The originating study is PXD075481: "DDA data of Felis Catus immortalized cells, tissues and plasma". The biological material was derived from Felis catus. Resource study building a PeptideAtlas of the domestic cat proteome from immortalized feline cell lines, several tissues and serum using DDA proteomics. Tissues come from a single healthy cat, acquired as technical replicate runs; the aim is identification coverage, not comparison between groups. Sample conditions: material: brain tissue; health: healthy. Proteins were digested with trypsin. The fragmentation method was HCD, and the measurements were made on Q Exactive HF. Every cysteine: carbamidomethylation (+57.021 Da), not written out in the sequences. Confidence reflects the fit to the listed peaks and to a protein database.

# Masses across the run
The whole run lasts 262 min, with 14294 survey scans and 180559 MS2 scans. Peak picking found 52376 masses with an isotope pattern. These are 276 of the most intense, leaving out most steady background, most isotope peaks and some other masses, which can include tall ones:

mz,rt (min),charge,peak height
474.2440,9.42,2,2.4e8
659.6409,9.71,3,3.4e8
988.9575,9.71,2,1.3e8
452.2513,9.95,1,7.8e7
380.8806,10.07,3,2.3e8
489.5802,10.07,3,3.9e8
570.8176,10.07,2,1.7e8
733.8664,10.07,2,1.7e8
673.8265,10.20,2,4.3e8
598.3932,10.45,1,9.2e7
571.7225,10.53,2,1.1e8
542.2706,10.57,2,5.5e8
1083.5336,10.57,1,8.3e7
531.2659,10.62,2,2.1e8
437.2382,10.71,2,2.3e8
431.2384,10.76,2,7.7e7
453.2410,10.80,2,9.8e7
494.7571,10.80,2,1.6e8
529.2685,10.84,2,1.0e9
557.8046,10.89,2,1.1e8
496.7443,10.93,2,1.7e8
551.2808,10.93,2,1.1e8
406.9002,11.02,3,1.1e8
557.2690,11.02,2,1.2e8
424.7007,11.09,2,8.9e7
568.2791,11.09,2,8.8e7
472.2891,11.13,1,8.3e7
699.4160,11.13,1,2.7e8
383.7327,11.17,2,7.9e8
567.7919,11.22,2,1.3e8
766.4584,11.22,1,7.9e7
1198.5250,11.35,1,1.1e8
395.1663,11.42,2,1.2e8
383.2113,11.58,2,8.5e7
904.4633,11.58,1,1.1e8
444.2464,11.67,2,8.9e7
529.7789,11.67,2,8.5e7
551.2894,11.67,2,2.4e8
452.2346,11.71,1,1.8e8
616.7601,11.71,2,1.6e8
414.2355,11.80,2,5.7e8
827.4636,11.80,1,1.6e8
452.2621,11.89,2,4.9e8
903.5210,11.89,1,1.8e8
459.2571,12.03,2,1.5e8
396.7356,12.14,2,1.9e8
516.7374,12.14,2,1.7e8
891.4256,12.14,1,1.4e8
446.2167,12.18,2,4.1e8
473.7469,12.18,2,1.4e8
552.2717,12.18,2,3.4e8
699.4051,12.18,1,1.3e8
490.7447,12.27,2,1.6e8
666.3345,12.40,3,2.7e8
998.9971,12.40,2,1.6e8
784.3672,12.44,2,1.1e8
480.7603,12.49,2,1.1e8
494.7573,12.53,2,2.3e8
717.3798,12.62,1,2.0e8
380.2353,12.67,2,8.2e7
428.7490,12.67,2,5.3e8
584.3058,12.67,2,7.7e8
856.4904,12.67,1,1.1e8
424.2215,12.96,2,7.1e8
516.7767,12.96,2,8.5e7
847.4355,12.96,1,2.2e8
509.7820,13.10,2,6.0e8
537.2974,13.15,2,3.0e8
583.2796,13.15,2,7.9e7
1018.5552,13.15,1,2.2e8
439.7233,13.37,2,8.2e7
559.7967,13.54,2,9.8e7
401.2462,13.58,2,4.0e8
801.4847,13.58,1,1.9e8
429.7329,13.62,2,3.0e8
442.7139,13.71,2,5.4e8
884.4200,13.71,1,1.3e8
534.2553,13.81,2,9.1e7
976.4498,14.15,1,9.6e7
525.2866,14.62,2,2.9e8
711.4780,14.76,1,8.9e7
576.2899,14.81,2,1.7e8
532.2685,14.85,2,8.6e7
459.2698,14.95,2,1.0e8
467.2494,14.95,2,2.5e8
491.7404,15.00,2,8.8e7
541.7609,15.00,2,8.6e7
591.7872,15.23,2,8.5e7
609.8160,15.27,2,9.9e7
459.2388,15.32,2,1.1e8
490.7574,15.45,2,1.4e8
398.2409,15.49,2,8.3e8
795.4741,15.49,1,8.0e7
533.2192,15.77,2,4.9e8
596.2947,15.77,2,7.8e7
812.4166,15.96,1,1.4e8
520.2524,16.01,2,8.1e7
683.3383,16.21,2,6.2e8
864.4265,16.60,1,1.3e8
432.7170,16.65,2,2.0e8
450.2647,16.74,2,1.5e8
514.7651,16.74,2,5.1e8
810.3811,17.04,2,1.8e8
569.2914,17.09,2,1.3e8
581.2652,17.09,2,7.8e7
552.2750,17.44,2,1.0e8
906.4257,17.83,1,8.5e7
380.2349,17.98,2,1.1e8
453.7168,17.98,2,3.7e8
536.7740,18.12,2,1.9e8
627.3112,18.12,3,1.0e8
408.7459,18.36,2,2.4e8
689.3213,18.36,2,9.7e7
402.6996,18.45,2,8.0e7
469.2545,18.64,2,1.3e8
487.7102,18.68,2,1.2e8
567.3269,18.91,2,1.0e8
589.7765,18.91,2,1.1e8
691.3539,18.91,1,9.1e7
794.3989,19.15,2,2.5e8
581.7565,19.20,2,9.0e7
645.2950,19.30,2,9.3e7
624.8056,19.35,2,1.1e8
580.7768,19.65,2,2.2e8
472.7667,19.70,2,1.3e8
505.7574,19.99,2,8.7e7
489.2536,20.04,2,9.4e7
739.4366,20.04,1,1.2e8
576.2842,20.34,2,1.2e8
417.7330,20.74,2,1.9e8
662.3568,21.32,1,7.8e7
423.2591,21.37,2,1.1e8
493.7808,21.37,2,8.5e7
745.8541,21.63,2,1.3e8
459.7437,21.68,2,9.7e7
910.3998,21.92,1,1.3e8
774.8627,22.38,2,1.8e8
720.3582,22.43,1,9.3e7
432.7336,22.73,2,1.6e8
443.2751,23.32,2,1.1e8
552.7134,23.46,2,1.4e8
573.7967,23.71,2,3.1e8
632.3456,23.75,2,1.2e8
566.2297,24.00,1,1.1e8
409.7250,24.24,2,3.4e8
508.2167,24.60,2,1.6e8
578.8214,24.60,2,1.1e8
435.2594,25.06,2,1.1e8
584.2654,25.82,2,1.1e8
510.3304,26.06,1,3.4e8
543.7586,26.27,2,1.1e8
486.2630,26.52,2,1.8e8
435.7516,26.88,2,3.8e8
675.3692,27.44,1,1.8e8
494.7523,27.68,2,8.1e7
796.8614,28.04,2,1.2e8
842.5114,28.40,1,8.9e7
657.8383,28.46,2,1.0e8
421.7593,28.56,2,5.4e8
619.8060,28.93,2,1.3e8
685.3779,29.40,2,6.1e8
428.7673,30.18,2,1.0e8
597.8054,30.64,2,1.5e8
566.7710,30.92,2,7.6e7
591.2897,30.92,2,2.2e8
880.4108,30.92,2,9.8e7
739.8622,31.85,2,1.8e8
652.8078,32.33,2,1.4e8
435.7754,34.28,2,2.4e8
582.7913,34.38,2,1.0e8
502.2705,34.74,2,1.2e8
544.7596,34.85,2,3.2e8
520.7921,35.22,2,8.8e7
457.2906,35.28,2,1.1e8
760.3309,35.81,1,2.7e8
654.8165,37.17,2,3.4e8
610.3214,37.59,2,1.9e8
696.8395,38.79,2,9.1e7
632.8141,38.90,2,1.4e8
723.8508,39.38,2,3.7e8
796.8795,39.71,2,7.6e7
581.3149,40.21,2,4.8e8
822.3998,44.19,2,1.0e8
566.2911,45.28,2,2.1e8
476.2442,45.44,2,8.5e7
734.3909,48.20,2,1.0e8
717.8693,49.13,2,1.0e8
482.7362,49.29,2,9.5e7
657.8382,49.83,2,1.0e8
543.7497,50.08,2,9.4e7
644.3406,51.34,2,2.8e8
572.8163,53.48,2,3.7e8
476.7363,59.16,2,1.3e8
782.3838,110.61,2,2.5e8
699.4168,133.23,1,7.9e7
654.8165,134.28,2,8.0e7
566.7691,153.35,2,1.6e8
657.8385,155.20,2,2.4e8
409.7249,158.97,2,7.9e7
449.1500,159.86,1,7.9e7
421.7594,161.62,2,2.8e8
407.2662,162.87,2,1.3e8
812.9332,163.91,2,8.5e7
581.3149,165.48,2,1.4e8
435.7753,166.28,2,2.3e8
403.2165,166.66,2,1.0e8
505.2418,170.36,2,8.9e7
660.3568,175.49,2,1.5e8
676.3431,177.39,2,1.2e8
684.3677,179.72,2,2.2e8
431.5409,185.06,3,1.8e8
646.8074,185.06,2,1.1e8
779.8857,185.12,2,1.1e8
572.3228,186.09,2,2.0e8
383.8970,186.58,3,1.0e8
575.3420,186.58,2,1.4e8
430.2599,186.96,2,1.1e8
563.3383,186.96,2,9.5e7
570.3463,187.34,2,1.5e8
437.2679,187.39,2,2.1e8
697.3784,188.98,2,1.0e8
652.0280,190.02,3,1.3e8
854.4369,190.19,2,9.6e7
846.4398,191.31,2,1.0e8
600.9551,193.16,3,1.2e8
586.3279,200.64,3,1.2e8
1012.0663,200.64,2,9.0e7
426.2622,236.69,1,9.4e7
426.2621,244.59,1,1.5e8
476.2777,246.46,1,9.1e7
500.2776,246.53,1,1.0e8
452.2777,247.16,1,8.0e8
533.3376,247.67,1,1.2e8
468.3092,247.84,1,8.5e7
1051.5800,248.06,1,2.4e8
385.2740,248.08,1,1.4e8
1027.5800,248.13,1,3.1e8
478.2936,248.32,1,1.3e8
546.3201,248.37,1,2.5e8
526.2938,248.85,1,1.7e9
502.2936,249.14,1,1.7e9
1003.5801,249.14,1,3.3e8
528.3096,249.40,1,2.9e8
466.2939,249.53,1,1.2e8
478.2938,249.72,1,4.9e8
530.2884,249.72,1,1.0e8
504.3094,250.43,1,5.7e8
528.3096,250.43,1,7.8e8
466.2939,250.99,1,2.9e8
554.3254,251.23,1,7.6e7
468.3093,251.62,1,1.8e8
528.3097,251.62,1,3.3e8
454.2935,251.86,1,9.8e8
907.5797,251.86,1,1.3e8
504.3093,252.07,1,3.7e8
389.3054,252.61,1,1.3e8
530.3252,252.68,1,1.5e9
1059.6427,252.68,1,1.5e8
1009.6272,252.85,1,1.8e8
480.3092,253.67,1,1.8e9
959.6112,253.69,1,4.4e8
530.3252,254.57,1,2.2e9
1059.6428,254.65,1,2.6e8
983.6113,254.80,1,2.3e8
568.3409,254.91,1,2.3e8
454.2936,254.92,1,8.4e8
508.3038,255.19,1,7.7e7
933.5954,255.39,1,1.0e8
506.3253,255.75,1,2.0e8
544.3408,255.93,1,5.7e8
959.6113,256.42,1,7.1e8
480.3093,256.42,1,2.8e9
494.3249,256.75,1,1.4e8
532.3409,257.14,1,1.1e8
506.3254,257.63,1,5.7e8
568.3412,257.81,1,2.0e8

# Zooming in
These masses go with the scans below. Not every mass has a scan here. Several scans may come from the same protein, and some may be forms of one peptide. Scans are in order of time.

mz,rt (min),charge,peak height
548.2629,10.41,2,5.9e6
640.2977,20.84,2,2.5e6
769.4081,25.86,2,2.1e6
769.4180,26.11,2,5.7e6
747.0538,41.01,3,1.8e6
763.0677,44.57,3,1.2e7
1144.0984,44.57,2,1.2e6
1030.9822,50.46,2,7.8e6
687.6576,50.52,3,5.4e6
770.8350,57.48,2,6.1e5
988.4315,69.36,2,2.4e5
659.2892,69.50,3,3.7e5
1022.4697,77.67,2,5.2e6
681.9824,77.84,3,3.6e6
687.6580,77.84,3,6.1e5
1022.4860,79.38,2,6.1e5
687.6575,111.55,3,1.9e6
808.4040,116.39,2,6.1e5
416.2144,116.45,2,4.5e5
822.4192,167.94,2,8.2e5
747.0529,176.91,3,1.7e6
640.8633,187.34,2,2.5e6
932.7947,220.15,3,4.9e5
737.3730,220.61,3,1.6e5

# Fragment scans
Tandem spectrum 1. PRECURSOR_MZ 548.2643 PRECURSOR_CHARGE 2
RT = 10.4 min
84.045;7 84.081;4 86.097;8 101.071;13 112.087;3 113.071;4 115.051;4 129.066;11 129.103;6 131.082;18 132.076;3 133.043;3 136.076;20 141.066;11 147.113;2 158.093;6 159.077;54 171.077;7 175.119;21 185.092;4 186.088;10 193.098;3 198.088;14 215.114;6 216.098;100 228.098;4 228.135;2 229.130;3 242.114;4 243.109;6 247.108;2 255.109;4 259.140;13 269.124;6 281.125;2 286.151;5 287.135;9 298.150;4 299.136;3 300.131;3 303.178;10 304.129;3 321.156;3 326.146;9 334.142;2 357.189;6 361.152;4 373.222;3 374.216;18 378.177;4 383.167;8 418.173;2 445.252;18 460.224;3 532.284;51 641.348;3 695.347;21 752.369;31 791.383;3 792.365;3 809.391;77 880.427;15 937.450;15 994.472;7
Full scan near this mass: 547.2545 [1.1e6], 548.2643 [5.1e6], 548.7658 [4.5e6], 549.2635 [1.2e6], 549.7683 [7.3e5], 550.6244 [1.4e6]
Best hit: TGGAGGYSAAGAR
Conf.: firm, 99%
From: Rabphilin 3A (RPH3A, A0ABI7YHS9)
What each peak is:
int GA-CO 101.071
imm(R-NH3) 112.087
int GG 115.051
int GA 129.066
a2 131.082
imm(Y) 136.076
b2-H2O 141.066
y1-NH3 158.093
b2 159.077
y1 175.119
int GGA 186.088
b3-H2O 198.088
b3 216.098
y2-NH3 229.130
int GGAG 243.109
a4 259.140
b4-H2O 269.124
y3-NH3 286.151
b4 287.135
y3 303.178
b5-H2O 326.146
y4-NH3 357.189
y4 374.216
b6-H2O 383.167
y5 445.252
y11-H2O^2 460.224
y6 532.284
y7 695.347
y8 752.369
y9-H2O 791.383
y9-NH3 792.365
y9 809.391
y10 880.427
y11 937.450
y12 994.472

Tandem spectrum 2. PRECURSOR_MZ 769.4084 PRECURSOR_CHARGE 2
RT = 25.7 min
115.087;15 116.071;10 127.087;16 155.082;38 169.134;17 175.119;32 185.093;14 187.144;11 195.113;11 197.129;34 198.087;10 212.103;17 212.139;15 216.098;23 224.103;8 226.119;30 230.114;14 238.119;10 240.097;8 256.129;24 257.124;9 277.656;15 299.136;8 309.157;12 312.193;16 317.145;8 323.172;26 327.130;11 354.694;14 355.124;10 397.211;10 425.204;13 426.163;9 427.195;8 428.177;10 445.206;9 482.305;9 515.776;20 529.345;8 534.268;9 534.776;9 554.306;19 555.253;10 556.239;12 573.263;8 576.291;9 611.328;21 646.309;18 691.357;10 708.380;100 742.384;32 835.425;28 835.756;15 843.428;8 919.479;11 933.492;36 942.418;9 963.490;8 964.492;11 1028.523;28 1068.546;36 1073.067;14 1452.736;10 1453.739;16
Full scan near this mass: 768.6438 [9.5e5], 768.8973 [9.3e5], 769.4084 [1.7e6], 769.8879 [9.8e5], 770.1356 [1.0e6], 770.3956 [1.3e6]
Best hit: TLPGTPGATPPAAGSSR
Conf.: good, 90%
From: DM1 locus, WD repeat containing (DMWD, A0ABI8AJI6)
What each peak is:
y1 175.119
a2 187.144
b2-H2O 197.129
b3 312.193
y12^2 534.776
y13-H2O^2 576.291
y8 742.384
y9 843.428
y12 1068.546

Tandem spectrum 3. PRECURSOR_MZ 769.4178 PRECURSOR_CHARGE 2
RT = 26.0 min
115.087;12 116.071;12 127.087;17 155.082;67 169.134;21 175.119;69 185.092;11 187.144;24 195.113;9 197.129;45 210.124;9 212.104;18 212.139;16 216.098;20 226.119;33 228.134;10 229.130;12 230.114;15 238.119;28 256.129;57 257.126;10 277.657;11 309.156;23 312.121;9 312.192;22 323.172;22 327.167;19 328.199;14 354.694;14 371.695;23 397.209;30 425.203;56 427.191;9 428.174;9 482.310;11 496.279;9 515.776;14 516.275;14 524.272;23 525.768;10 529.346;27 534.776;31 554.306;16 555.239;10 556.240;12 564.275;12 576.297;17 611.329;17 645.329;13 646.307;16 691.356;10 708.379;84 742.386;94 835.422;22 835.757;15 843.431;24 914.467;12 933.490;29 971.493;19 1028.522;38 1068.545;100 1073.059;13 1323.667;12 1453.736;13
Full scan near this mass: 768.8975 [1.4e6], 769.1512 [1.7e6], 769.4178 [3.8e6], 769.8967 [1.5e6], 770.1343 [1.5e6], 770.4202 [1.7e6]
Same precursor as scan 2 and at about the same time. Shared peaks include that scan's b3, y1, y8, y9, y12 and y12^2.
Best hit: TLPGTPGATPPAAGSSR
Conf.: good, 90%
From: DM1 locus, WD repeat containing (DMWD, A0ABI8AJI6)
What each peak is:
y1 175.119
a2 187.144
b2-H2O 197.129
int GAT-H2O 212.104
int AGS 216.098
int PGA 226.119
int GAT 230.114
int PGT-H2O 238.119
int PGT 256.129
b3 312.192
int TPGA 327.167
y8^2 371.695
y12-H2O^2 525.768
y12^2 534.776
y13-H2O^2 576.297
y7 645.329
y8 742.386
y9 843.431
y10 914.467
y11 971.493
y12 1068.545
y15 1323.667

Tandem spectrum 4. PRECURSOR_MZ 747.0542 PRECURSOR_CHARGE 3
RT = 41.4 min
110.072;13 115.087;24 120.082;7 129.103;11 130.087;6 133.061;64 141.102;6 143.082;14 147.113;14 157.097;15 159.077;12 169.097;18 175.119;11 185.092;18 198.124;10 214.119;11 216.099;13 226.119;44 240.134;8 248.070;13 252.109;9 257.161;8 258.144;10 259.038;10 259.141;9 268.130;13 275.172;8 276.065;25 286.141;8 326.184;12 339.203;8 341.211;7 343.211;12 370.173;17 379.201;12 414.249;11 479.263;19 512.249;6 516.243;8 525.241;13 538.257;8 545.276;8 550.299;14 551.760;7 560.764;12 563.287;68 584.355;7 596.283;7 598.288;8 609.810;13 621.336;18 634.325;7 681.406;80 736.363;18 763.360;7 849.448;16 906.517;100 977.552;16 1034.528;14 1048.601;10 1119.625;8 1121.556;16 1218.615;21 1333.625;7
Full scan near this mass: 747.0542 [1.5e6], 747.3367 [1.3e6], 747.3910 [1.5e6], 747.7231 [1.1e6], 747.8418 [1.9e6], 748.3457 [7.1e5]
Best hit: GGHPPGPYSQAAAAAPQPAVAPAR
Conf.: firm, 99%
From: Rabphilin 3A (RPH3A, A0ABI7YHS9)
What each peak is:
imm(H) 110.072
y1 175.119
int AAA 214.119
int AAP 240.134
b3 252.109
y5^2 257.161
y3-NH3 326.184
int PAVA 339.203
y7^2 341.211
y3 343.211
y4 414.249
int PPGPY 512.249
b11-H2O^2 516.243
b11^2 525.241
b12-H2O^2 551.760
b12^2 560.764
y6 584.355
b13^2 596.283
y7 681.406
b8 763.360
y9 906.517
y10 977.552
y11 1048.601
y12 1119.625
b15 1333.625
Likely also present: DCPSGQLDAAGFQK, charge 2, m/z 747.33; its peaks: y1 147.113, y2 275.172, b2 276.065, y4 479.263, y5 550.299, y6 621.336, y7 736.363, y8 849.448, y10 1034.528, y11 1121.556, y12 1218.615

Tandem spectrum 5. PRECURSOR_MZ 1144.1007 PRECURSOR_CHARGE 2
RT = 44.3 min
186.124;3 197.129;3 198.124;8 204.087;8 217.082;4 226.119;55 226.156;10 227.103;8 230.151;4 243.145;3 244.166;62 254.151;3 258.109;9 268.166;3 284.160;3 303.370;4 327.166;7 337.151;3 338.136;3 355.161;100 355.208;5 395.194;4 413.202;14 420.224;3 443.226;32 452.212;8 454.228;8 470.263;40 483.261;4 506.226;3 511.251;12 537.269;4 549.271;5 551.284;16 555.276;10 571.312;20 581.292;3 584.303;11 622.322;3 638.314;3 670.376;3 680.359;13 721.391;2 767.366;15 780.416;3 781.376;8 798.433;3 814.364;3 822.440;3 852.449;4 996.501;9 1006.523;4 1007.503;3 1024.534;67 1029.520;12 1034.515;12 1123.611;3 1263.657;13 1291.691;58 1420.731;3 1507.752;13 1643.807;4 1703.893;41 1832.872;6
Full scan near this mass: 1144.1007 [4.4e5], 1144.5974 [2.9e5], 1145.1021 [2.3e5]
Best hit: TKPQEPVSEPAVPEQVTPEPK
Conf.: firm, 99%
From: Rabphilin 3A (RPH3A, A0ABI7YHS9)
What each peak is:
int PV 197.129
int PQ-CO 198.124
int SE 217.082
int PQ 226.119
y2-H2O 226.156
int EP 227.103
b2 230.151
y2 244.166
int QE 258.109
int PAV 268.166
int PVS 284.160
int PQE-H2O 337.151
int PQE 355.161
int EPVS 413.202
int PQEP 452.212
int QEPV 454.228
y4 470.263
int PQEPV 551.284
int PEQVT 555.276
y5 571.312
int PVSEPA 581.292
b5 584.303
int PAVPEQ 622.322
int PQEPVS 638.314
y6 670.376
b7 780.416
y7 798.433
y16^2 852.449
b9 996.501
y9-H2O 1006.523
y9-NH3 1007.503
y9 1024.534
y19^2 1029.520
y10 1123.611
b12 1263.657
y12 1291.691
y13 1420.731
y14 1507.752
y16 1703.893

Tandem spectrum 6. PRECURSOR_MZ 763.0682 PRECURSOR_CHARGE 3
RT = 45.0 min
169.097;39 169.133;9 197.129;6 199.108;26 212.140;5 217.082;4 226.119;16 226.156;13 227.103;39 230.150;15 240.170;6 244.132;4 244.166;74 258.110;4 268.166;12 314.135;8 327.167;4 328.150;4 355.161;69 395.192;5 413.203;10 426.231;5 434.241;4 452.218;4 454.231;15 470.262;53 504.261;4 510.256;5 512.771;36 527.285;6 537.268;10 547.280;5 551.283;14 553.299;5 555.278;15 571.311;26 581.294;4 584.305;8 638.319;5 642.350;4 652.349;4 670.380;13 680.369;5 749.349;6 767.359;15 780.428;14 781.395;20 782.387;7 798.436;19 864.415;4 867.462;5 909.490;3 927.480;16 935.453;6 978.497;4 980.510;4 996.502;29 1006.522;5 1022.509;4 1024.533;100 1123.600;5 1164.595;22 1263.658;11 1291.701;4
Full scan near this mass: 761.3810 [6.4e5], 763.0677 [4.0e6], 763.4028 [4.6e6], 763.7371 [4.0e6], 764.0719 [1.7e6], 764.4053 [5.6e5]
Same neutral mass as scan 5, at another charge. Recurring here: that scan's y2, y4, y5, y6, y7, y9, y10 and y12.
Best hit: TKPQEPVSEPAVPEQVTPEPK
Conf.: firm, 99%
From: Rabphilin 3A (RPH3A, A0ABI7YHS9)
What each peak is:
int PA 169.097
int PV-CO 169.133
int PV 197.129
int TP 199.108
b2-H2O 212.140
int SE 217.082
int PQ 226.119
y2-H2O 226.156
int EP 227.103
b2 230.150
y2 244.166
int QE 258.110
int PAV 268.166
int SEP 314.135
int TPE 328.150
int PQE 355.161
int EPVS 413.203
int PQEP 452.218
int QEPV 454.231
y4 470.262
y9-NH3^2 504.261
int PVSEP 510.256
y9^2 512.771
b10^2 547.280
int PQEPV 551.283
y5-H2O 553.299
int PEQVT 555.278
y5 571.311
int PVSEPA 581.294
b5 584.305
int PQEPVS 638.319
y6 670.380
b7 780.428
y7 798.436
b8 867.462
y8 927.480
b9-H2O 978.497
b9 996.502
y9-H2O 1006.522
b19^2 1022.509
y9 1024.533
y10 1123.600
b11 1164.595
b12 1263.658
y12 1291.701

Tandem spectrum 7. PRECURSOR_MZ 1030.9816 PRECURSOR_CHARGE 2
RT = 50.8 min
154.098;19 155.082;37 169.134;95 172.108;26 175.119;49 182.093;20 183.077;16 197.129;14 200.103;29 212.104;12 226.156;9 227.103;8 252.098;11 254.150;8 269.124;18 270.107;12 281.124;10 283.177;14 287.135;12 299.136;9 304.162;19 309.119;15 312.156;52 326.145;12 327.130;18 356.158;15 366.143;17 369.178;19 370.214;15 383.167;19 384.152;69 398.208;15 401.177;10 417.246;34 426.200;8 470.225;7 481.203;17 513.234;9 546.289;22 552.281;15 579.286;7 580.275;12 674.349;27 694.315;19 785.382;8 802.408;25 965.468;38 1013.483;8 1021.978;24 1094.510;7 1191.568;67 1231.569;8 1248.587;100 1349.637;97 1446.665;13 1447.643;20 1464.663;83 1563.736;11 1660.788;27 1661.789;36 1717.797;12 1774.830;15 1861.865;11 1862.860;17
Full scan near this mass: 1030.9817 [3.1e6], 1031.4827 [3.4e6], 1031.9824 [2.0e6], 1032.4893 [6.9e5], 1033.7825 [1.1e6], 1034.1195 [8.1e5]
Best hit: QASGGPVDTGPEYQQELER
Conf.: firm, 99%
From: ATP synthase peripheral stalk subunit F6, mitochondrial (ATP5PF, A0ABI7YEX0)
What each peak is:
int GP 155.082
int PV-CO 169.134
a2 172.108
y1 175.119
b2-H2O 182.093
b2-NH3 183.077
int PV 197.129
b2 200.103
int GGP 212.104
int PE 227.103
int GPV 254.150
b3-H2O 269.124
b3-NH3 270.107
b3 287.135
int SGGP 299.136
y2 304.162
int PVD 312.156
b4-H2O 326.145
b4-NH3 327.130
int GPVD 369.178
b5-H2O 383.167
b5-NH3 384.152
b5 401.177
y3 417.246
int PVDTG 470.225
b6-NH3 481.203
y4 546.289
b7-H2O 579.286
b7-NH3 580.275
y5 674.349
b8-H2O 694.315
y6-NH3 785.382
y6 802.408
y7 965.468
precursor-H2O^2 1021.978
y8 1094.510
y9 1191.568
y10-NH3 1231.569
y10 1248.587
y11 1349.637
y12-H2O 1446.665
y12-NH3 1447.643
y12 1464.663
y13 1563.736
y14 1660.788
y14 isotope 1661.789
y15 1717.797
y16 1774.830
y17 1861.865
y17 isotope 1862.860

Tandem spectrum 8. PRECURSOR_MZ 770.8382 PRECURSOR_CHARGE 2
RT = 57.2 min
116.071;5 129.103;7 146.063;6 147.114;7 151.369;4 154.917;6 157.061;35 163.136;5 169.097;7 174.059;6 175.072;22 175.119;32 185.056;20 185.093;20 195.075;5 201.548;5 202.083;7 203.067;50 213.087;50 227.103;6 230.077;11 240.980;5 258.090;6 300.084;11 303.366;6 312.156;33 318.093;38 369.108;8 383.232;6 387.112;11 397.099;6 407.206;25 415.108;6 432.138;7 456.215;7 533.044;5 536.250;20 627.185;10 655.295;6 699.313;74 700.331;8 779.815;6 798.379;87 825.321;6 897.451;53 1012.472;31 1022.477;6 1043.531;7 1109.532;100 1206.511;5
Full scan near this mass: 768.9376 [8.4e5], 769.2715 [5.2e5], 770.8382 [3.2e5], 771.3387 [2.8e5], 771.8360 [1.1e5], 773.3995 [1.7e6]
Best hit: SDDNPDVVYETMR
Conf.: firm, 99%
From: Adaptor protein, phosphotyrosine interacting with PH domain and leucine zipper 1 (APPL1, A0ABI7ZPM7)
What each peak is:
a2 175.072
y1 175.119
b2-H2O 185.056
int PD-CO 185.093
int DN-CO 202.083
b2 203.067
int PD 213.087
int DN 230.077
b3-H2O 300.084
int PDV 312.156
b3 318.093
y3 407.206
b4-NH3 415.108
b4 432.138
y4 536.250
b6-NH3 627.185
y5 699.313
y6 798.379
b8-NH3 825.321
y7 897.451
y8 1012.472
y9 1109.532

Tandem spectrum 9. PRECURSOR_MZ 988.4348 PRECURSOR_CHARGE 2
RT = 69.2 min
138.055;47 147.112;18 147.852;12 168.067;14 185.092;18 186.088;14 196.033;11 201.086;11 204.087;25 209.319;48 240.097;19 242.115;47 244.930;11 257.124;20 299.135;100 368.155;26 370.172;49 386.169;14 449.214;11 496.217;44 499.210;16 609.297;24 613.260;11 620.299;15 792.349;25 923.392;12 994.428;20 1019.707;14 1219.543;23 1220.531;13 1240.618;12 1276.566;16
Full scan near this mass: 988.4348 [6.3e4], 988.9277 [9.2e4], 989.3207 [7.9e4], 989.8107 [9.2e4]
Best hit: [Acetyl]-AAGGAEGGSGPGAAMGDCAEIK
Conf.: firm, 99%
From: DM1 locus, WD repeat containing (DMWD, A0ABI8AJI6)
What each peak is:
y1 147.112
b2 185.092
int AGG 186.088
int AE 201.086
b3 242.115
int AGGA 257.124
b4 299.135
b5 370.172
b6 499.210
b8 613.260
y5 620.299
y7 792.349
y8 923.392
y9 994.428
y12 1219.543
y13 1276.566

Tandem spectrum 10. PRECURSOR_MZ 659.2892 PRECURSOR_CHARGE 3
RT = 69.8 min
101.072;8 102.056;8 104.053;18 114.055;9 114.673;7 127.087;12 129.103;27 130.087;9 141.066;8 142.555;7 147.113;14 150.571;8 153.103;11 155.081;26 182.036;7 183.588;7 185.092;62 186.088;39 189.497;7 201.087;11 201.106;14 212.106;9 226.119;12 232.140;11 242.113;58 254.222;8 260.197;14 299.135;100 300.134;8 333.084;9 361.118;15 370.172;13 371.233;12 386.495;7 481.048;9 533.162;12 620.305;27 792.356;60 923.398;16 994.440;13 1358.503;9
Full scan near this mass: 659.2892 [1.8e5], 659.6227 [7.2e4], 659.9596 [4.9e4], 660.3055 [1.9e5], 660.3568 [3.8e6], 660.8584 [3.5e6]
Same neutral mass as scan 9, in a different charge state. Recurring here: that scan's b3, b4, b5, y1, y5, y7, y8 and y9.
Best hit: [Acetyl]-AAGGAEGGSGPGAAMGDCAEIK
Conf.: firm, 99%
From: DM1 locus, WD repeat containing (DMWD, A0ABI8AJI6)
What each peak is:
imm(E) 102.056
imm(M) 104.053
b1 114.055
int GP-CO 127.087
y1-H2O 129.103
y1-NH3 130.087
y1 147.113
int GP 155.081
b2 185.092
int AGG 186.088
int AE 201.087
int PGA 226.119
b3 242.113
y2 260.197
b4 299.135
int GDC 333.084
int CAE 361.118
b5 370.172
y3-H2O 371.233
y5 620.305
y7 792.356
y8 923.398
y9 994.440

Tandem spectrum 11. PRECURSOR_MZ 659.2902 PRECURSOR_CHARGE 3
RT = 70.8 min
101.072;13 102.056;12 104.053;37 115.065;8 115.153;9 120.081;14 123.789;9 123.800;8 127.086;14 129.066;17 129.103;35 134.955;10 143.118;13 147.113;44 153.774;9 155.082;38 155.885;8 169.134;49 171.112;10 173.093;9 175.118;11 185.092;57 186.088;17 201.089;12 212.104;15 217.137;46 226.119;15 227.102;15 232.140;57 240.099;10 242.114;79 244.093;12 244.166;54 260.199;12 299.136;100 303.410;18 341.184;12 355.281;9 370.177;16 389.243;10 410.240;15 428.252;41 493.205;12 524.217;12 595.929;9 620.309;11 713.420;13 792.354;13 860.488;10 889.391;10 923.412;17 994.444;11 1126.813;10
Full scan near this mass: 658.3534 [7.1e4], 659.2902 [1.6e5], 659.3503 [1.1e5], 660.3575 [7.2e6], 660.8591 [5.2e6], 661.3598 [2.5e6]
Same precursor as scan 10. The peaks in common include that scan's b4, b5, y1, y2, y5, y7, y8 and y9.
Best hit: [Acetyl]-AAGGAEGGSGPGAAMGDCAEIK
Conf.: firm, 99%
From: DM1 locus, WD repeat containing (DMWD, A0ABI8AJI6)
What each peak is:
imm(E) 102.056
imm(M) 104.053
y1-H2O 129.103
y1 147.113
b2 185.092
int AGG 186.088
int GPG 212.104
int PGA 226.119
b3 242.114
int EGG 244.093
y2 260.199
b4 299.136
b5 370.177
y3 389.243
y5 620.309
y7 792.354
y8 923.412
y9 994.444

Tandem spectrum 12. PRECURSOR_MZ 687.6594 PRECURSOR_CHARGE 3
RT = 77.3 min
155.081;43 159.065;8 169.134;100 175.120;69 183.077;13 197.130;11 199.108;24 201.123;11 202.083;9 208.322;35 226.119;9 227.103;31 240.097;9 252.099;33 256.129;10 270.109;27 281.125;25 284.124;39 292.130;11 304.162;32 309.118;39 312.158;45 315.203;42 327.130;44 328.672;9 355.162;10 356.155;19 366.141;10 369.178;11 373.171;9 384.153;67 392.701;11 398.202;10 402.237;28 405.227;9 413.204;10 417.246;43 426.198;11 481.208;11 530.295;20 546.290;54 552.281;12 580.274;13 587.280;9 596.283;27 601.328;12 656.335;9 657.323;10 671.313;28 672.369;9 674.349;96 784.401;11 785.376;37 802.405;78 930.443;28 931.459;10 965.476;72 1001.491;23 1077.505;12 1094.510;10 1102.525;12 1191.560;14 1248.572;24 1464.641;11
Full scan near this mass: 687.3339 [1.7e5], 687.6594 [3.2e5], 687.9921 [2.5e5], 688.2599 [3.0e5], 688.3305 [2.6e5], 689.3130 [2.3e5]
Same neutral mass as scan 7, in a different charge state, but 26 min later. Shared peaks include that scan's y4, y5, y6, y7, y8, y9, y10 and y12.
Best hit: QASGGPVDTGPEYQQELER
Conf.: firm, 99%
From: ATP synthase peripheral stalk subunit F6, mitochondrial (ATP5PF, A0ABI7YEX0)
What each peak is:
int GP 155.081
int PV-CO 169.134
y1 175.120
b2-NH3 183.077
int PV 197.130
int PE-CO 199.108
int SGG 202.083
int PE 227.103
int TGP 256.129
b3-NH3 270.109
int GPE 284.124
int YQ 292.130
y2 304.162
int PVD 312.158
b4-NH3 327.130
y5-H2O^2 328.672
int GPVD 369.178
int VDTG 373.171
b5-NH3 384.153
y6-H2O^2 392.701
int PVDT 413.204
y3 417.246
b6-NH3 481.208
y4 546.290
b7-NH3 580.274
y9-H2O^2 587.280
y9^2 596.283
y5-H2O 656.335
y5-NH3 657.323
y5 674.349
y6-H2O 784.401
y6-NH3 785.376
y6 802.405
y7 965.476
y8-NH3 1077.505
y8 1094.510
y9 1191.560
y10 1248.572
y12 1464.641

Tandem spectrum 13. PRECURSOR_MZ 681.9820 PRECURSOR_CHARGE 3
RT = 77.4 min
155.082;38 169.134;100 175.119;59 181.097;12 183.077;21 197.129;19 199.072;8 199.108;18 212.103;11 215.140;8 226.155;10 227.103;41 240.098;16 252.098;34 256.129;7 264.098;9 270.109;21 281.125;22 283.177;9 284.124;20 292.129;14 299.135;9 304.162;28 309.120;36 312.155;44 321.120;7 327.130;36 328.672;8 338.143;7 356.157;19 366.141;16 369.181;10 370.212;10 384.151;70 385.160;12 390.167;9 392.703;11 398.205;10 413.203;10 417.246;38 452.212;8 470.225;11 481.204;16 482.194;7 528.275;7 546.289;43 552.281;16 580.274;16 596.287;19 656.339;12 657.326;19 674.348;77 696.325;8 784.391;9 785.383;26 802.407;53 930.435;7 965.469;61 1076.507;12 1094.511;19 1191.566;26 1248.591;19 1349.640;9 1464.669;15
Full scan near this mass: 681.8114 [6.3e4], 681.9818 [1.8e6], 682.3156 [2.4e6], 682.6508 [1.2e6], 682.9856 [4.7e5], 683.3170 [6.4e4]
Relative to scan 7, the neutral mass is about 17.02 Da lighter. The peaks in common include that scan's y5, y6, y7, y8, y9, y10, y11 and y12. Shifted by that mass: scan 7's b2 to 183.077, b3 to 270.109, b5 to 384.151.
Best hit: [Gln->pyro-Glu]-QASGGPVDTGPEYQQELER
Conf.: firm, 99%
From: ATP synthase peripheral stalk subunit F6, mitochondrial (ATP5PF, A0ABI7YEX0)
What each peak is:
a2 155.082
int PV-CO 169.134
y1 175.119
b2 183.077
int PV 197.129
int PE-CO 199.108
int GGP 212.103
int PE 227.103
b3-H2O 252.098
int TGP 256.129
b3 270.109
int GPE 284.124
int YQ 292.129
a4 299.135
y2 304.162
b4-H2O 309.120
int PVD 312.155
b4 327.130
y5-H2O^2 328.672
a5 356.157
b5-H2O 366.141
b5 384.151
int PEY 390.167
y6-H2O^2 392.703
int PVDT 413.203
y3 417.246
int PVDTG 470.225
b6 481.204
y4-H2O 528.275
y4 546.289
a7 552.281
b7 580.274
y9^2 596.287
y5-H2O 656.339
y5-NH3 657.326
y5 674.348
y6-H2O 784.391
y6-NH3 785.383
y6 802.407
y7 965.469
y8-H2O 1076.507
y8 1094.511
y9 1191.566
y10 1248.591
y11 1349.640
y12 1464.669

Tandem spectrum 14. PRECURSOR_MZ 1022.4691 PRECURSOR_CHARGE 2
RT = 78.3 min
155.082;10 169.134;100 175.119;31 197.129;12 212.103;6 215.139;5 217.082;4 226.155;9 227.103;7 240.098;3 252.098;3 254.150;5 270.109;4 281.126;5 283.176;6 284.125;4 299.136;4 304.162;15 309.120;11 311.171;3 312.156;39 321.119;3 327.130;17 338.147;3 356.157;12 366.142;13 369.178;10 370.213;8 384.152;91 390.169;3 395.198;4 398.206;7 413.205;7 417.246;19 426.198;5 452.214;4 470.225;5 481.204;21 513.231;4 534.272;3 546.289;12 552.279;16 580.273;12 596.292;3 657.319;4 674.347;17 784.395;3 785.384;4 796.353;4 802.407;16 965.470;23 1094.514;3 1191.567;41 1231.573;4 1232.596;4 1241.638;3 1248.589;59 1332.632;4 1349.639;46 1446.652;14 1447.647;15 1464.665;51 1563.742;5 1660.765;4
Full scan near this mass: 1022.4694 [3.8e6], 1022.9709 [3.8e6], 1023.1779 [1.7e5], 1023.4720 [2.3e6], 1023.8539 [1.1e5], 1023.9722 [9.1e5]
The same neutral mass as scan 13, in a different charge state. The peaks in common include scan 13's y6, y7, y8, y9, y9^2, y10, y11 and y12.
Best hit: [Gln->pyro-Glu]-QASGGPVDTGPEYQQELER
Conf.: firm, 99%
From: ATP synthase peripheral stalk subunit F6, mitochondrial (ATP5PF, A0ABI7YEX0)
What each peak is:
a2 155.082
int PV-CO 169.134
y1 175.119
int PV 197.129
int GGP 212.103
int DT 217.082
int PE 227.103
b3-H2O 252.098
int GPV 254.150
b3 270.109
int GPE 284.125
a4 299.136
y2 304.162
b4-H2O 309.120
int GGPV 311.171
int PVD 312.156
b4 327.130
a5 356.157
b5-H2O 366.142
int GPVD 369.178
b5 384.152
int PEY 390.169
int PVDT 413.205
y3 417.246
int PVDTG 470.225
b6 481.204
y4 546.289
a7 552.279
b7 580.273
y9^2 596.292
y5-NH3 657.319
y5 674.347
y6-H2O 784.395
y6-NH3 785.384
b9 796.353
y6 802.407
y7 965.470
y8 1094.514
y9 1191.567
y10 1248.589
y11 1349.639
y12-H2O 1446.652
y12-NH3 1447.647
y12 1464.665
y13 1563.742

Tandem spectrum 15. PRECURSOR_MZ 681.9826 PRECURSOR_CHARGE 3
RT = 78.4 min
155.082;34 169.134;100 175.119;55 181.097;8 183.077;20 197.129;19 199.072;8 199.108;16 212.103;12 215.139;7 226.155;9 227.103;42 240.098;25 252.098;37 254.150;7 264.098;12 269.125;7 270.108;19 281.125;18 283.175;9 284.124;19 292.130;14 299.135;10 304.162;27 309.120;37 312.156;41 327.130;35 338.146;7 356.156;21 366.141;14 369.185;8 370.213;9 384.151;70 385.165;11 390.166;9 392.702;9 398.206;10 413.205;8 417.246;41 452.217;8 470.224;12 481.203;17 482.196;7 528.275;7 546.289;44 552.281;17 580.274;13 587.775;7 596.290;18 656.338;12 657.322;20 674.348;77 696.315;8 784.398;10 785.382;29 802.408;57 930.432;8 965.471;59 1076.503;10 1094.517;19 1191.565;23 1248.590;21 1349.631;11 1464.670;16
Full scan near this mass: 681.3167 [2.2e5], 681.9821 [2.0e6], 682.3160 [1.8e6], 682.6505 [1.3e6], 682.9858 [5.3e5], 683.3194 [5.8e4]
Same precursor as scan 13. Shared peaks include scan 13's y6, y7, y8, y9, y9^2, y10, y11 and y12.
Best hit: [Gln->pyro-Glu]-QASGGPVDTGPEYQQELER
Conf.: firm, 99%
From: ATP synthase peripheral stalk subunit F6, mitochondrial (ATP5PF, A0ABI7YEX0)
What each peak is:
a2 155.082
int PV-CO 169.134
y1 175.119
b2 183.077
int PV 197.129
int PE-CO 199.108
int GGP 212.103
int PE 227.103
b3-H2O 252.098
int GPV 254.150
b3 270.108
int GPE 284.124
int YQ 292.130
a4 299.135
y2 304.162
b4-H2O 309.120
int PVD 312.156
b4 327.130
a5 356.156
b5-H2O 366.141
b5 384.151
int PEY 390.166
y6-H2O^2 392.702
int PVDT 413.205
y3 417.246
int PVDTG 470.224
b6 481.203
y4-H2O 528.275
y4 546.289
a7 552.281
b7 580.274
y9-NH3^2 587.775
y9^2 596.290
y5-H2O 656.338
y5-NH3 657.322
y5 674.348
y6-H2O 784.398
y6-NH3 785.382
y6 802.408
y7 965.471
y8-H2O 1076.503
y8 1094.517
y9 1191.565
y10 1248.590
y11 1349.631
y12 1464.670

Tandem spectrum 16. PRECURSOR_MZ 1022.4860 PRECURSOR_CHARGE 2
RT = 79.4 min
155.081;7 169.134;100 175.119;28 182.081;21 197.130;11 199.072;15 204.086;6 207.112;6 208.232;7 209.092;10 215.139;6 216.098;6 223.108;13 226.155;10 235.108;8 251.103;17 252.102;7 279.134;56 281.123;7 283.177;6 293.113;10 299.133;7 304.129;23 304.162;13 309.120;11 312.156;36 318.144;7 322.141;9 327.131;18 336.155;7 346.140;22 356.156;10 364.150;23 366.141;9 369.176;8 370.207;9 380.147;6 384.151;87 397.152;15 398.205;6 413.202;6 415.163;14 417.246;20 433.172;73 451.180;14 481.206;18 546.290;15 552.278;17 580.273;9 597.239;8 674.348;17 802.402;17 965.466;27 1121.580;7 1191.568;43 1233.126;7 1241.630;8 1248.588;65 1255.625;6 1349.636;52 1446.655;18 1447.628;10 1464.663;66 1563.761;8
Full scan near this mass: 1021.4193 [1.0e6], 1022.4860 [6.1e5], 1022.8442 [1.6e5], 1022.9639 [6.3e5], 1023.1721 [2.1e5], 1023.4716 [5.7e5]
The same neutral mass as scan 15, in a different charge state. Recurring here: scan 15's y4, y5, y6, y7, y9, y10, y11 and y12.
Best hit: [Gln->pyro-Glu]-QASGGPVDTGPEYQQELER
Conf.: good, 90%
From: ATP synthase peripheral stalk subunit F6, mitochondrial (ATP5PF, A0ABI7YEX0)
What each peak is:
a2 155.081
int PV-CO 169.134
y1 175.119
int PV 197.130
int ASG 216.098
int EY 293.113
a4 299.133
y2 304.162
b4-H2O 309.120
int PVD 312.156
b4 327.131
a5 356.156
b5-H2O 366.141
int GPVD 369.176
b5 384.151
int PVDT 413.202
y3 417.246
b6 481.206
y4 546.290
a7 552.278
b7 580.273
y5 674.348
y6 802.402
y7 965.466
y9 1191.568
y10 1248.588
y11 1349.636
y12-H2O 1446.655
y12-NH3 1447.628
y12 1464.663

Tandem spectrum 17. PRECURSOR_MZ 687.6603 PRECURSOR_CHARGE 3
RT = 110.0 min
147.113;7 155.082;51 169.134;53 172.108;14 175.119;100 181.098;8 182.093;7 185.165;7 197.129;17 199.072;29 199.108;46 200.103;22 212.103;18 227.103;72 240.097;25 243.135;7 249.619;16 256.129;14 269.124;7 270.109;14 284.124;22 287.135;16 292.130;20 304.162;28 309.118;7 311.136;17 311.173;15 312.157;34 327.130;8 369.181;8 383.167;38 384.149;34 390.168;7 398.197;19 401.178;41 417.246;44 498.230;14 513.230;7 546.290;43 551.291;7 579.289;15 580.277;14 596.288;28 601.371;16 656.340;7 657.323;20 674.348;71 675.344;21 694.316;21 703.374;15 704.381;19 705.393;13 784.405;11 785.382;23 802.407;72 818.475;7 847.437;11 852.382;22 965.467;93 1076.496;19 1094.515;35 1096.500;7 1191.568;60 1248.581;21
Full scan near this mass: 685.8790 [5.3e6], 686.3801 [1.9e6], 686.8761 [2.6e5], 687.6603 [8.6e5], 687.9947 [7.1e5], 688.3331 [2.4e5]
The same precursor as scan 12, but 33 min later. The peaks in common include that scan's y4, y5, y6, y7, y8, y9, y9^2 and y10.
Best hit: QASGGPVDTGPEYQQELER
Conf.: firm, 99%
From: ATP synthase peripheral stalk subunit F6, mitochondrial (ATP5PF, A0ABI7YEX0)
What each peak is:
int GP 155.082
int PV-CO 169.134
a2 172.108
y1 175.119
b2-H2O 182.093
int PV 197.129
int PE-CO 199.108
b2 200.103
int GGP 212.103
int PE 227.103
int EL 243.135
int TGP 256.129
b3-H2O 269.124
b3-NH3 270.109
int GPE 284.124
b3 287.135
int YQ 292.130
y2 304.162
int GGPV 311.173
int PVD 312.157
b4-NH3 327.130
int GPVD 369.181
b5-H2O 383.167
b5-NH3 384.149
int PEY 390.168
b5 401.178
y3 417.246
b6 498.230
y4 546.290
b7-H2O 579.289
b7-NH3 580.277
y9^2 596.288
y5-H2O 656.340
y5-NH3 657.323
y5 674.348
b8-H2O 694.316
y6-H2O 784.405
y6-NH3 785.382
y6 802.407
b10-H2O 852.382
y7 965.467
y8-H2O 1076.496
y8 1094.515
b12 1096.500
y9 1191.568
y10 1248.581

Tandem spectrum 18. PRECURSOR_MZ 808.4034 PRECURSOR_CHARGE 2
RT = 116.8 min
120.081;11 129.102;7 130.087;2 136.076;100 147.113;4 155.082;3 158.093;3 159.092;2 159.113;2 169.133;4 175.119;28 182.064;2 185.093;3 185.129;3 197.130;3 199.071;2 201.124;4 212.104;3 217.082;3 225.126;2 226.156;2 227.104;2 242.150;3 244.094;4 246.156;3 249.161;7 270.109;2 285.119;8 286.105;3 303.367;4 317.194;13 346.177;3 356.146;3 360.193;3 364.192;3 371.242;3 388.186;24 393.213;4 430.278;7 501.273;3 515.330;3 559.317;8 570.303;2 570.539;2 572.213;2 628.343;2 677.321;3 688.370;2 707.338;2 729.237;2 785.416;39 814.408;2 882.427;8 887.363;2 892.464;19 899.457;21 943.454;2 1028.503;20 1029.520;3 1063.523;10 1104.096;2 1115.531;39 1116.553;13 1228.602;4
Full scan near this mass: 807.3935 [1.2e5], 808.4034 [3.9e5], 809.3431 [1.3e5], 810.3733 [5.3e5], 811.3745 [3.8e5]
Best hit: [Gln->pyro-Glu]-QIYLSENPEEIAAR
Conf.: firm, 99%
From: Adaptor protein, phosphotyrosine interacting with PH domain and leucine zipper 1 (APPL1, A0ABI7ZPM7)
What each peak is:
imm(Y) 136.076
y1-NH3 158.093
y1 175.119
int IA 185.129
a2 197.130
int SE-H2O 199.071
int LS 201.124
int NP 212.104
int SE 217.082
b2 225.126
int PE 227.104
int EN 244.094
y2 246.156
y3 317.194
int PEE 356.146
a3 360.193
b3 388.186
y7^2 393.213
y4 430.278
b4 501.273
y5 559.317
b5-H2O 570.303
y6 688.370
y7 785.416
y8-NH3 882.427
y8 899.457
y9 1028.503
y10 1115.531
y11 1228.602

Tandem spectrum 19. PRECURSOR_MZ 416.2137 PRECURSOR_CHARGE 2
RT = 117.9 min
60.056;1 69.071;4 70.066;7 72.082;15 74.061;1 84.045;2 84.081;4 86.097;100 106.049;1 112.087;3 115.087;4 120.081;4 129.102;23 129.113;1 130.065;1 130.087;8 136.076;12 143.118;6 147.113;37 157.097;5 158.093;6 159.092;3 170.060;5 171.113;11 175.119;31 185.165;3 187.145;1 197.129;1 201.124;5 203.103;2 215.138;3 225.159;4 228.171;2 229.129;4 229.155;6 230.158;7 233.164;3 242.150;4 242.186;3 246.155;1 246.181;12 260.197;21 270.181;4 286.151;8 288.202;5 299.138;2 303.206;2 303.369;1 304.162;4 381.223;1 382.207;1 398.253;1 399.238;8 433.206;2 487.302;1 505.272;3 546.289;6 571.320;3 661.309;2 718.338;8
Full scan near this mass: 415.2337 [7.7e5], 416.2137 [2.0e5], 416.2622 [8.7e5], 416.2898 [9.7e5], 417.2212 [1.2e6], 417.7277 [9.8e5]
Best hit: LGDLEER
Conf.: tentative, 50%
Next best: IGDIEER (tentative, 50%)
I/L variants: identical fragment masses.
From: Rabphilin 3A (RPH3A, A0ABI7YHS9)
What each peak is for the leading candidate:
imm(E-H2O) 84.045
imm(L/I) 86.097
imm(R-NH3) 112.087
imm(R) 129.113
a2 143.118
y1-NH3 158.093
b2 171.113
y1 175.119
y2-H2O 286.151
y2 304.162
y3 433.206
y4 546.289
y6 718.338

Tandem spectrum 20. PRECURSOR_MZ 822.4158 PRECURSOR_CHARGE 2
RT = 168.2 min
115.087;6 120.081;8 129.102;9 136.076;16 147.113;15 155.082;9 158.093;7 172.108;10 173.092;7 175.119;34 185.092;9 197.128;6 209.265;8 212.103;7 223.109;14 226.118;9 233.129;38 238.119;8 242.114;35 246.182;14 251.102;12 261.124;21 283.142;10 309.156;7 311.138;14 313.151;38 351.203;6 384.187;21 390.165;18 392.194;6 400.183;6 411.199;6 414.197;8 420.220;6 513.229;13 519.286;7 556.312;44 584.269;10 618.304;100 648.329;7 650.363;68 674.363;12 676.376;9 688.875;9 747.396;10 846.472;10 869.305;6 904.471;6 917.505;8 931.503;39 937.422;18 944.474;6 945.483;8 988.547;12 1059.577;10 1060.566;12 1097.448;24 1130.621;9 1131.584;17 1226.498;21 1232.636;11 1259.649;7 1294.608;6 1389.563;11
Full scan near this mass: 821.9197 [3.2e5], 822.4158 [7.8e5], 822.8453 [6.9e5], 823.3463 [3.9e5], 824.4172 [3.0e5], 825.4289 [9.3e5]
Best hit: AGGPGATAEPGTPFSIGR via the M+1 peak
Conf.: good, 85%
From: DM1 locus, WD repeat containing (DMWD, A0ABI8AJI6)
What each peak is:
imm(F) 120.081
a3 158.093
y1 175.119
b4 283.142
b6 411.199
y6 676.376
y9 931.503
y11 1131.584
y12 1232.636

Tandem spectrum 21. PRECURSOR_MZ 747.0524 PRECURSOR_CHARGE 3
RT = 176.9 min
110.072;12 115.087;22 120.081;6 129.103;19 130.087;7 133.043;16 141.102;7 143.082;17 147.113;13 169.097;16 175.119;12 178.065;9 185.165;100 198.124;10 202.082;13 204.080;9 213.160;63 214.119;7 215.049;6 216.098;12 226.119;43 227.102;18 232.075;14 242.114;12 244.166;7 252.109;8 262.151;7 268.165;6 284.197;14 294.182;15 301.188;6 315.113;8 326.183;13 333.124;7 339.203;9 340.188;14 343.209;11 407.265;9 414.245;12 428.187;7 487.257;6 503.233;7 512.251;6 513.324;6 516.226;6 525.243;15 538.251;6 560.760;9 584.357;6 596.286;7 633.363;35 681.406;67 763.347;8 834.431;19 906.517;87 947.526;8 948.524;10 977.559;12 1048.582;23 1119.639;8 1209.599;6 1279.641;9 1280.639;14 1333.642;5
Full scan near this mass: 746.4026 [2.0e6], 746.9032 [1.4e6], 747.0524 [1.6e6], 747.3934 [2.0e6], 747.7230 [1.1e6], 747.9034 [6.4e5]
Same precursor as scan 4, but 135 min later. The peaks in common include scan 4's y3, y4, y6, y7, y9, y10, y11 and y12.
Best hit: GGHPPGPYSQAAAAAPQPAVAPAR
Conf.: firm, 99%
From: Rabphilin 3A (RPH3A, A0ABI7YHS9)
What each peak is:
imm(H) 110.072
y1 175.119
int AAA 214.119
b3 252.109
int PAV 268.165
y3-NH3 326.183
int PAVA 339.203
y3 343.209
y4 414.245
b6 503.233
int PPGPY 512.251
y5 513.324
b11^2 525.243
b12^2 560.760
y6 584.357
b13^2 596.286
y7 681.406
b8 763.347
y9 906.517
y10 977.559
y11 1048.582
y12 1119.639
b15 1333.642
Likely also present: IVACTLSNPELFK, charge 2, m/z 746.40; its peaks: y1 147.113, b2 213.160, b3 284.197, y2 294.182, y3 407.265, y5 633.363, y8 947.526, y11 1279.641

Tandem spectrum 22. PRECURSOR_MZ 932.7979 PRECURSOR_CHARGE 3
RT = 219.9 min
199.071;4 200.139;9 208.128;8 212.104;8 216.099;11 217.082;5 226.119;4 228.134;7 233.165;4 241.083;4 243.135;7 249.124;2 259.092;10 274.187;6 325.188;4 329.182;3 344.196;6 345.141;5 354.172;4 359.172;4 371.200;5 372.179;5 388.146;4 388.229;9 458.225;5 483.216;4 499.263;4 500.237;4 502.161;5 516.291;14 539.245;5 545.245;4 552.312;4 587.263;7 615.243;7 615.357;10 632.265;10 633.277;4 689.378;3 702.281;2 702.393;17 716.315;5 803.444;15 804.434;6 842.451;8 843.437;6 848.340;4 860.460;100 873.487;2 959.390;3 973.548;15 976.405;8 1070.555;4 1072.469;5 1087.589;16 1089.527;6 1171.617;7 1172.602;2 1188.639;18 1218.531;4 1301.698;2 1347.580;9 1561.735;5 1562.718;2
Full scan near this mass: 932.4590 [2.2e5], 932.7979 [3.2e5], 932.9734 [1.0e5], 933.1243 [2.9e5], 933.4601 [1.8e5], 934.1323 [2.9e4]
Best hit: MGSENLSEQLEEFLTNIGTSVQNVR via the M+1 peak
Conf.: firm, 99%
From: Adaptor protein, phosphotyrosine interacting with PH domain and leucine zipper 1 (APPL1, A0ABI7ZPM7)
What each peak is:
int SE-H2O 199.071
int NL-CO 200.139
int TN 216.099
int SE 217.082
int NL 228.134
int EE-H2O 241.083
int LE 243.135
int EE 259.092
y2 274.187
int LTN 329.182
int SEQ 345.141
y3-NH3 371.200
int LEE 372.179
int GSEN 388.146
y3 388.229
int LSEQ 458.225
y4-NH3 499.263
int EQLE 500.237
b5-NH3 502.161
y4 516.291
b6-NH3 615.243
y5 615.357
b6 632.265
b7-NH3 702.281
y6 702.393
y7 803.444
y8-H2O 842.451
y8-NH3 843.437
b8 848.340
y8 860.460
b9-NH3 959.390
y9 973.548
b9 976.405
y10-NH3 1070.555
b10-NH3 1072.469
y10 1087.589
y11-NH3 1171.617
y11 1188.639
b11 1218.531
y12 1301.698
b12 1347.580

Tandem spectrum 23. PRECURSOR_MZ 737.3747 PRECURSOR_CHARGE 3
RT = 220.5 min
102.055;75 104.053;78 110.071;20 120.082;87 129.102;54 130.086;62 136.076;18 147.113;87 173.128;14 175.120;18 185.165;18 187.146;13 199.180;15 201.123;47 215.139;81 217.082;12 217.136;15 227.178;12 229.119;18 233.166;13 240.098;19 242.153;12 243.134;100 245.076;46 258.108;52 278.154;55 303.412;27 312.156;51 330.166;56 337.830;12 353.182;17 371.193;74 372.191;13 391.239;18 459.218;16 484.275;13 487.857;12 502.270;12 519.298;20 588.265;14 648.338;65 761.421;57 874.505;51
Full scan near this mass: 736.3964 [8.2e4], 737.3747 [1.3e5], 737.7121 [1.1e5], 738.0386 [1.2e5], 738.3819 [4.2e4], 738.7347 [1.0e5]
Best hit: IESLEFLDEMELLEQLMK
Conf.: firm, 99%
From: Leucine carboxyl methyltransferase 1 (LCMT1, A0ABI7YAL4)
What each peak is:
imm(E) 102.055
imm(M) 104.053
imm(F) 120.082
y1-H2O 129.102
y1-NH3 130.086
y1 147.113
int SL-CO 173.128
int LL-CO 199.180
int SL 201.123
a2 215.139
int ES 217.082
int LL 227.178
int LD 229.119
int EQ-H2O 240.098
b2 243.134
int DE 245.076
int EQ 258.108
y2 278.154
b3-H2O 312.156
b3 330.166
int LEQ-H2O 353.182
int LEQ 371.193
y3 391.239
int LLEQ 484.275
y4 519.298
y5 648.338
y6 761.421
y7 874.505

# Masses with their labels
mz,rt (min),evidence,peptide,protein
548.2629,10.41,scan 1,TGGAGGYSAAGAR,RPH3A
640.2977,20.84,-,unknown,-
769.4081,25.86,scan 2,TLPGTPGATPPAAGSSR,DMWD
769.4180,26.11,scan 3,TLPGTPGATPPAAGSSR,DMWD
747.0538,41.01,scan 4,GGHPPGPYSQAAAAAPQPAVAPAR,RPH3A
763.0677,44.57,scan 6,TKPQEPVSEPAVPEQVTPEPK,RPH3A
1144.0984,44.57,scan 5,TKPQEPVSEPAVPEQVTPEPK,RPH3A
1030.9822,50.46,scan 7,QASGGPVDTGPEYQQELER,ATP5PF
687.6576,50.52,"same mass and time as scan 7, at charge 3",QASGGPVDTGPEYQQELER,ATP5PF
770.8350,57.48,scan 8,SDDNPDVVYETMR,APPL1
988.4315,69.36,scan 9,[Acetyl]-AAGGAEGGSGPGAAMGDCAEIK,DMWD
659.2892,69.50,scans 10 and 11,[Acetyl]-AAGGAEGGSGPGAAMGDCAEIK,DMWD
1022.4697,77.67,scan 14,[Gln->pyro-Glu]-QASGGPVDTGPEYQQELER,ATP5PF
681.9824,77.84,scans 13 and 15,[Gln->pyro-Glu]-QASGGPVDTGPEYQQELER,ATP5PF
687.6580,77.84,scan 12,QASGGPVDTGPEYQQELER,ATP5PF
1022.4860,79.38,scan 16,[Gln->pyro-Glu]-QASGGPVDTGPEYQQELER,ATP5PF
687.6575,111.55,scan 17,QASGGPVDTGPEYQQELER,ATP5PF
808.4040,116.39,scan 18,[Gln->pyro-Glu]-QIYLSENPEEIAAR,APPL1
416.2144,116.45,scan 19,LGDLEER (I or L uncertain),RPH3A
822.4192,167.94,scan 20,AGGPGATAEPGTPFSIGR via the M+1 peak,DMWD
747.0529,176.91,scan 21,GGHPPGPYSQAAAAAPQPAVAPAR,RPH3A
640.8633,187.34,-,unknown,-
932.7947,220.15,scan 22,MGSENLSEQLEEFLTNIGTSVQNVR via the M+1 peak,APPL1
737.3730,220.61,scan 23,IESLEFLDEMELLEQLMK,LCMT1

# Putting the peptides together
- Scans 1, 4, 5, 6, 19 and 21: 4 peptides of Rabphilin 3A (RPH3A, A0ABI7YHS9). These scans cover residues 176-196, 338-350, 354-377 and 552-558 of its 701 residues.
- Scans 2, 3, 9, 10, 11 and 20: 3 peptides of DM1 locus, WD repeat containing (DMWD, A0ABI8AJI6). These scans cover residues 2-23, 459-475 and 503-520 of its 666 residues.
- Scans 8, 18 and 22: 3 peptides of Adaptor protein, phosphotyrosine interacting with PH domain and leucine zipper 1 (APPL1, A0ABI7ZPM7). These scans cover residues 213-237, 376-389 and 513-525 of its 725 residues.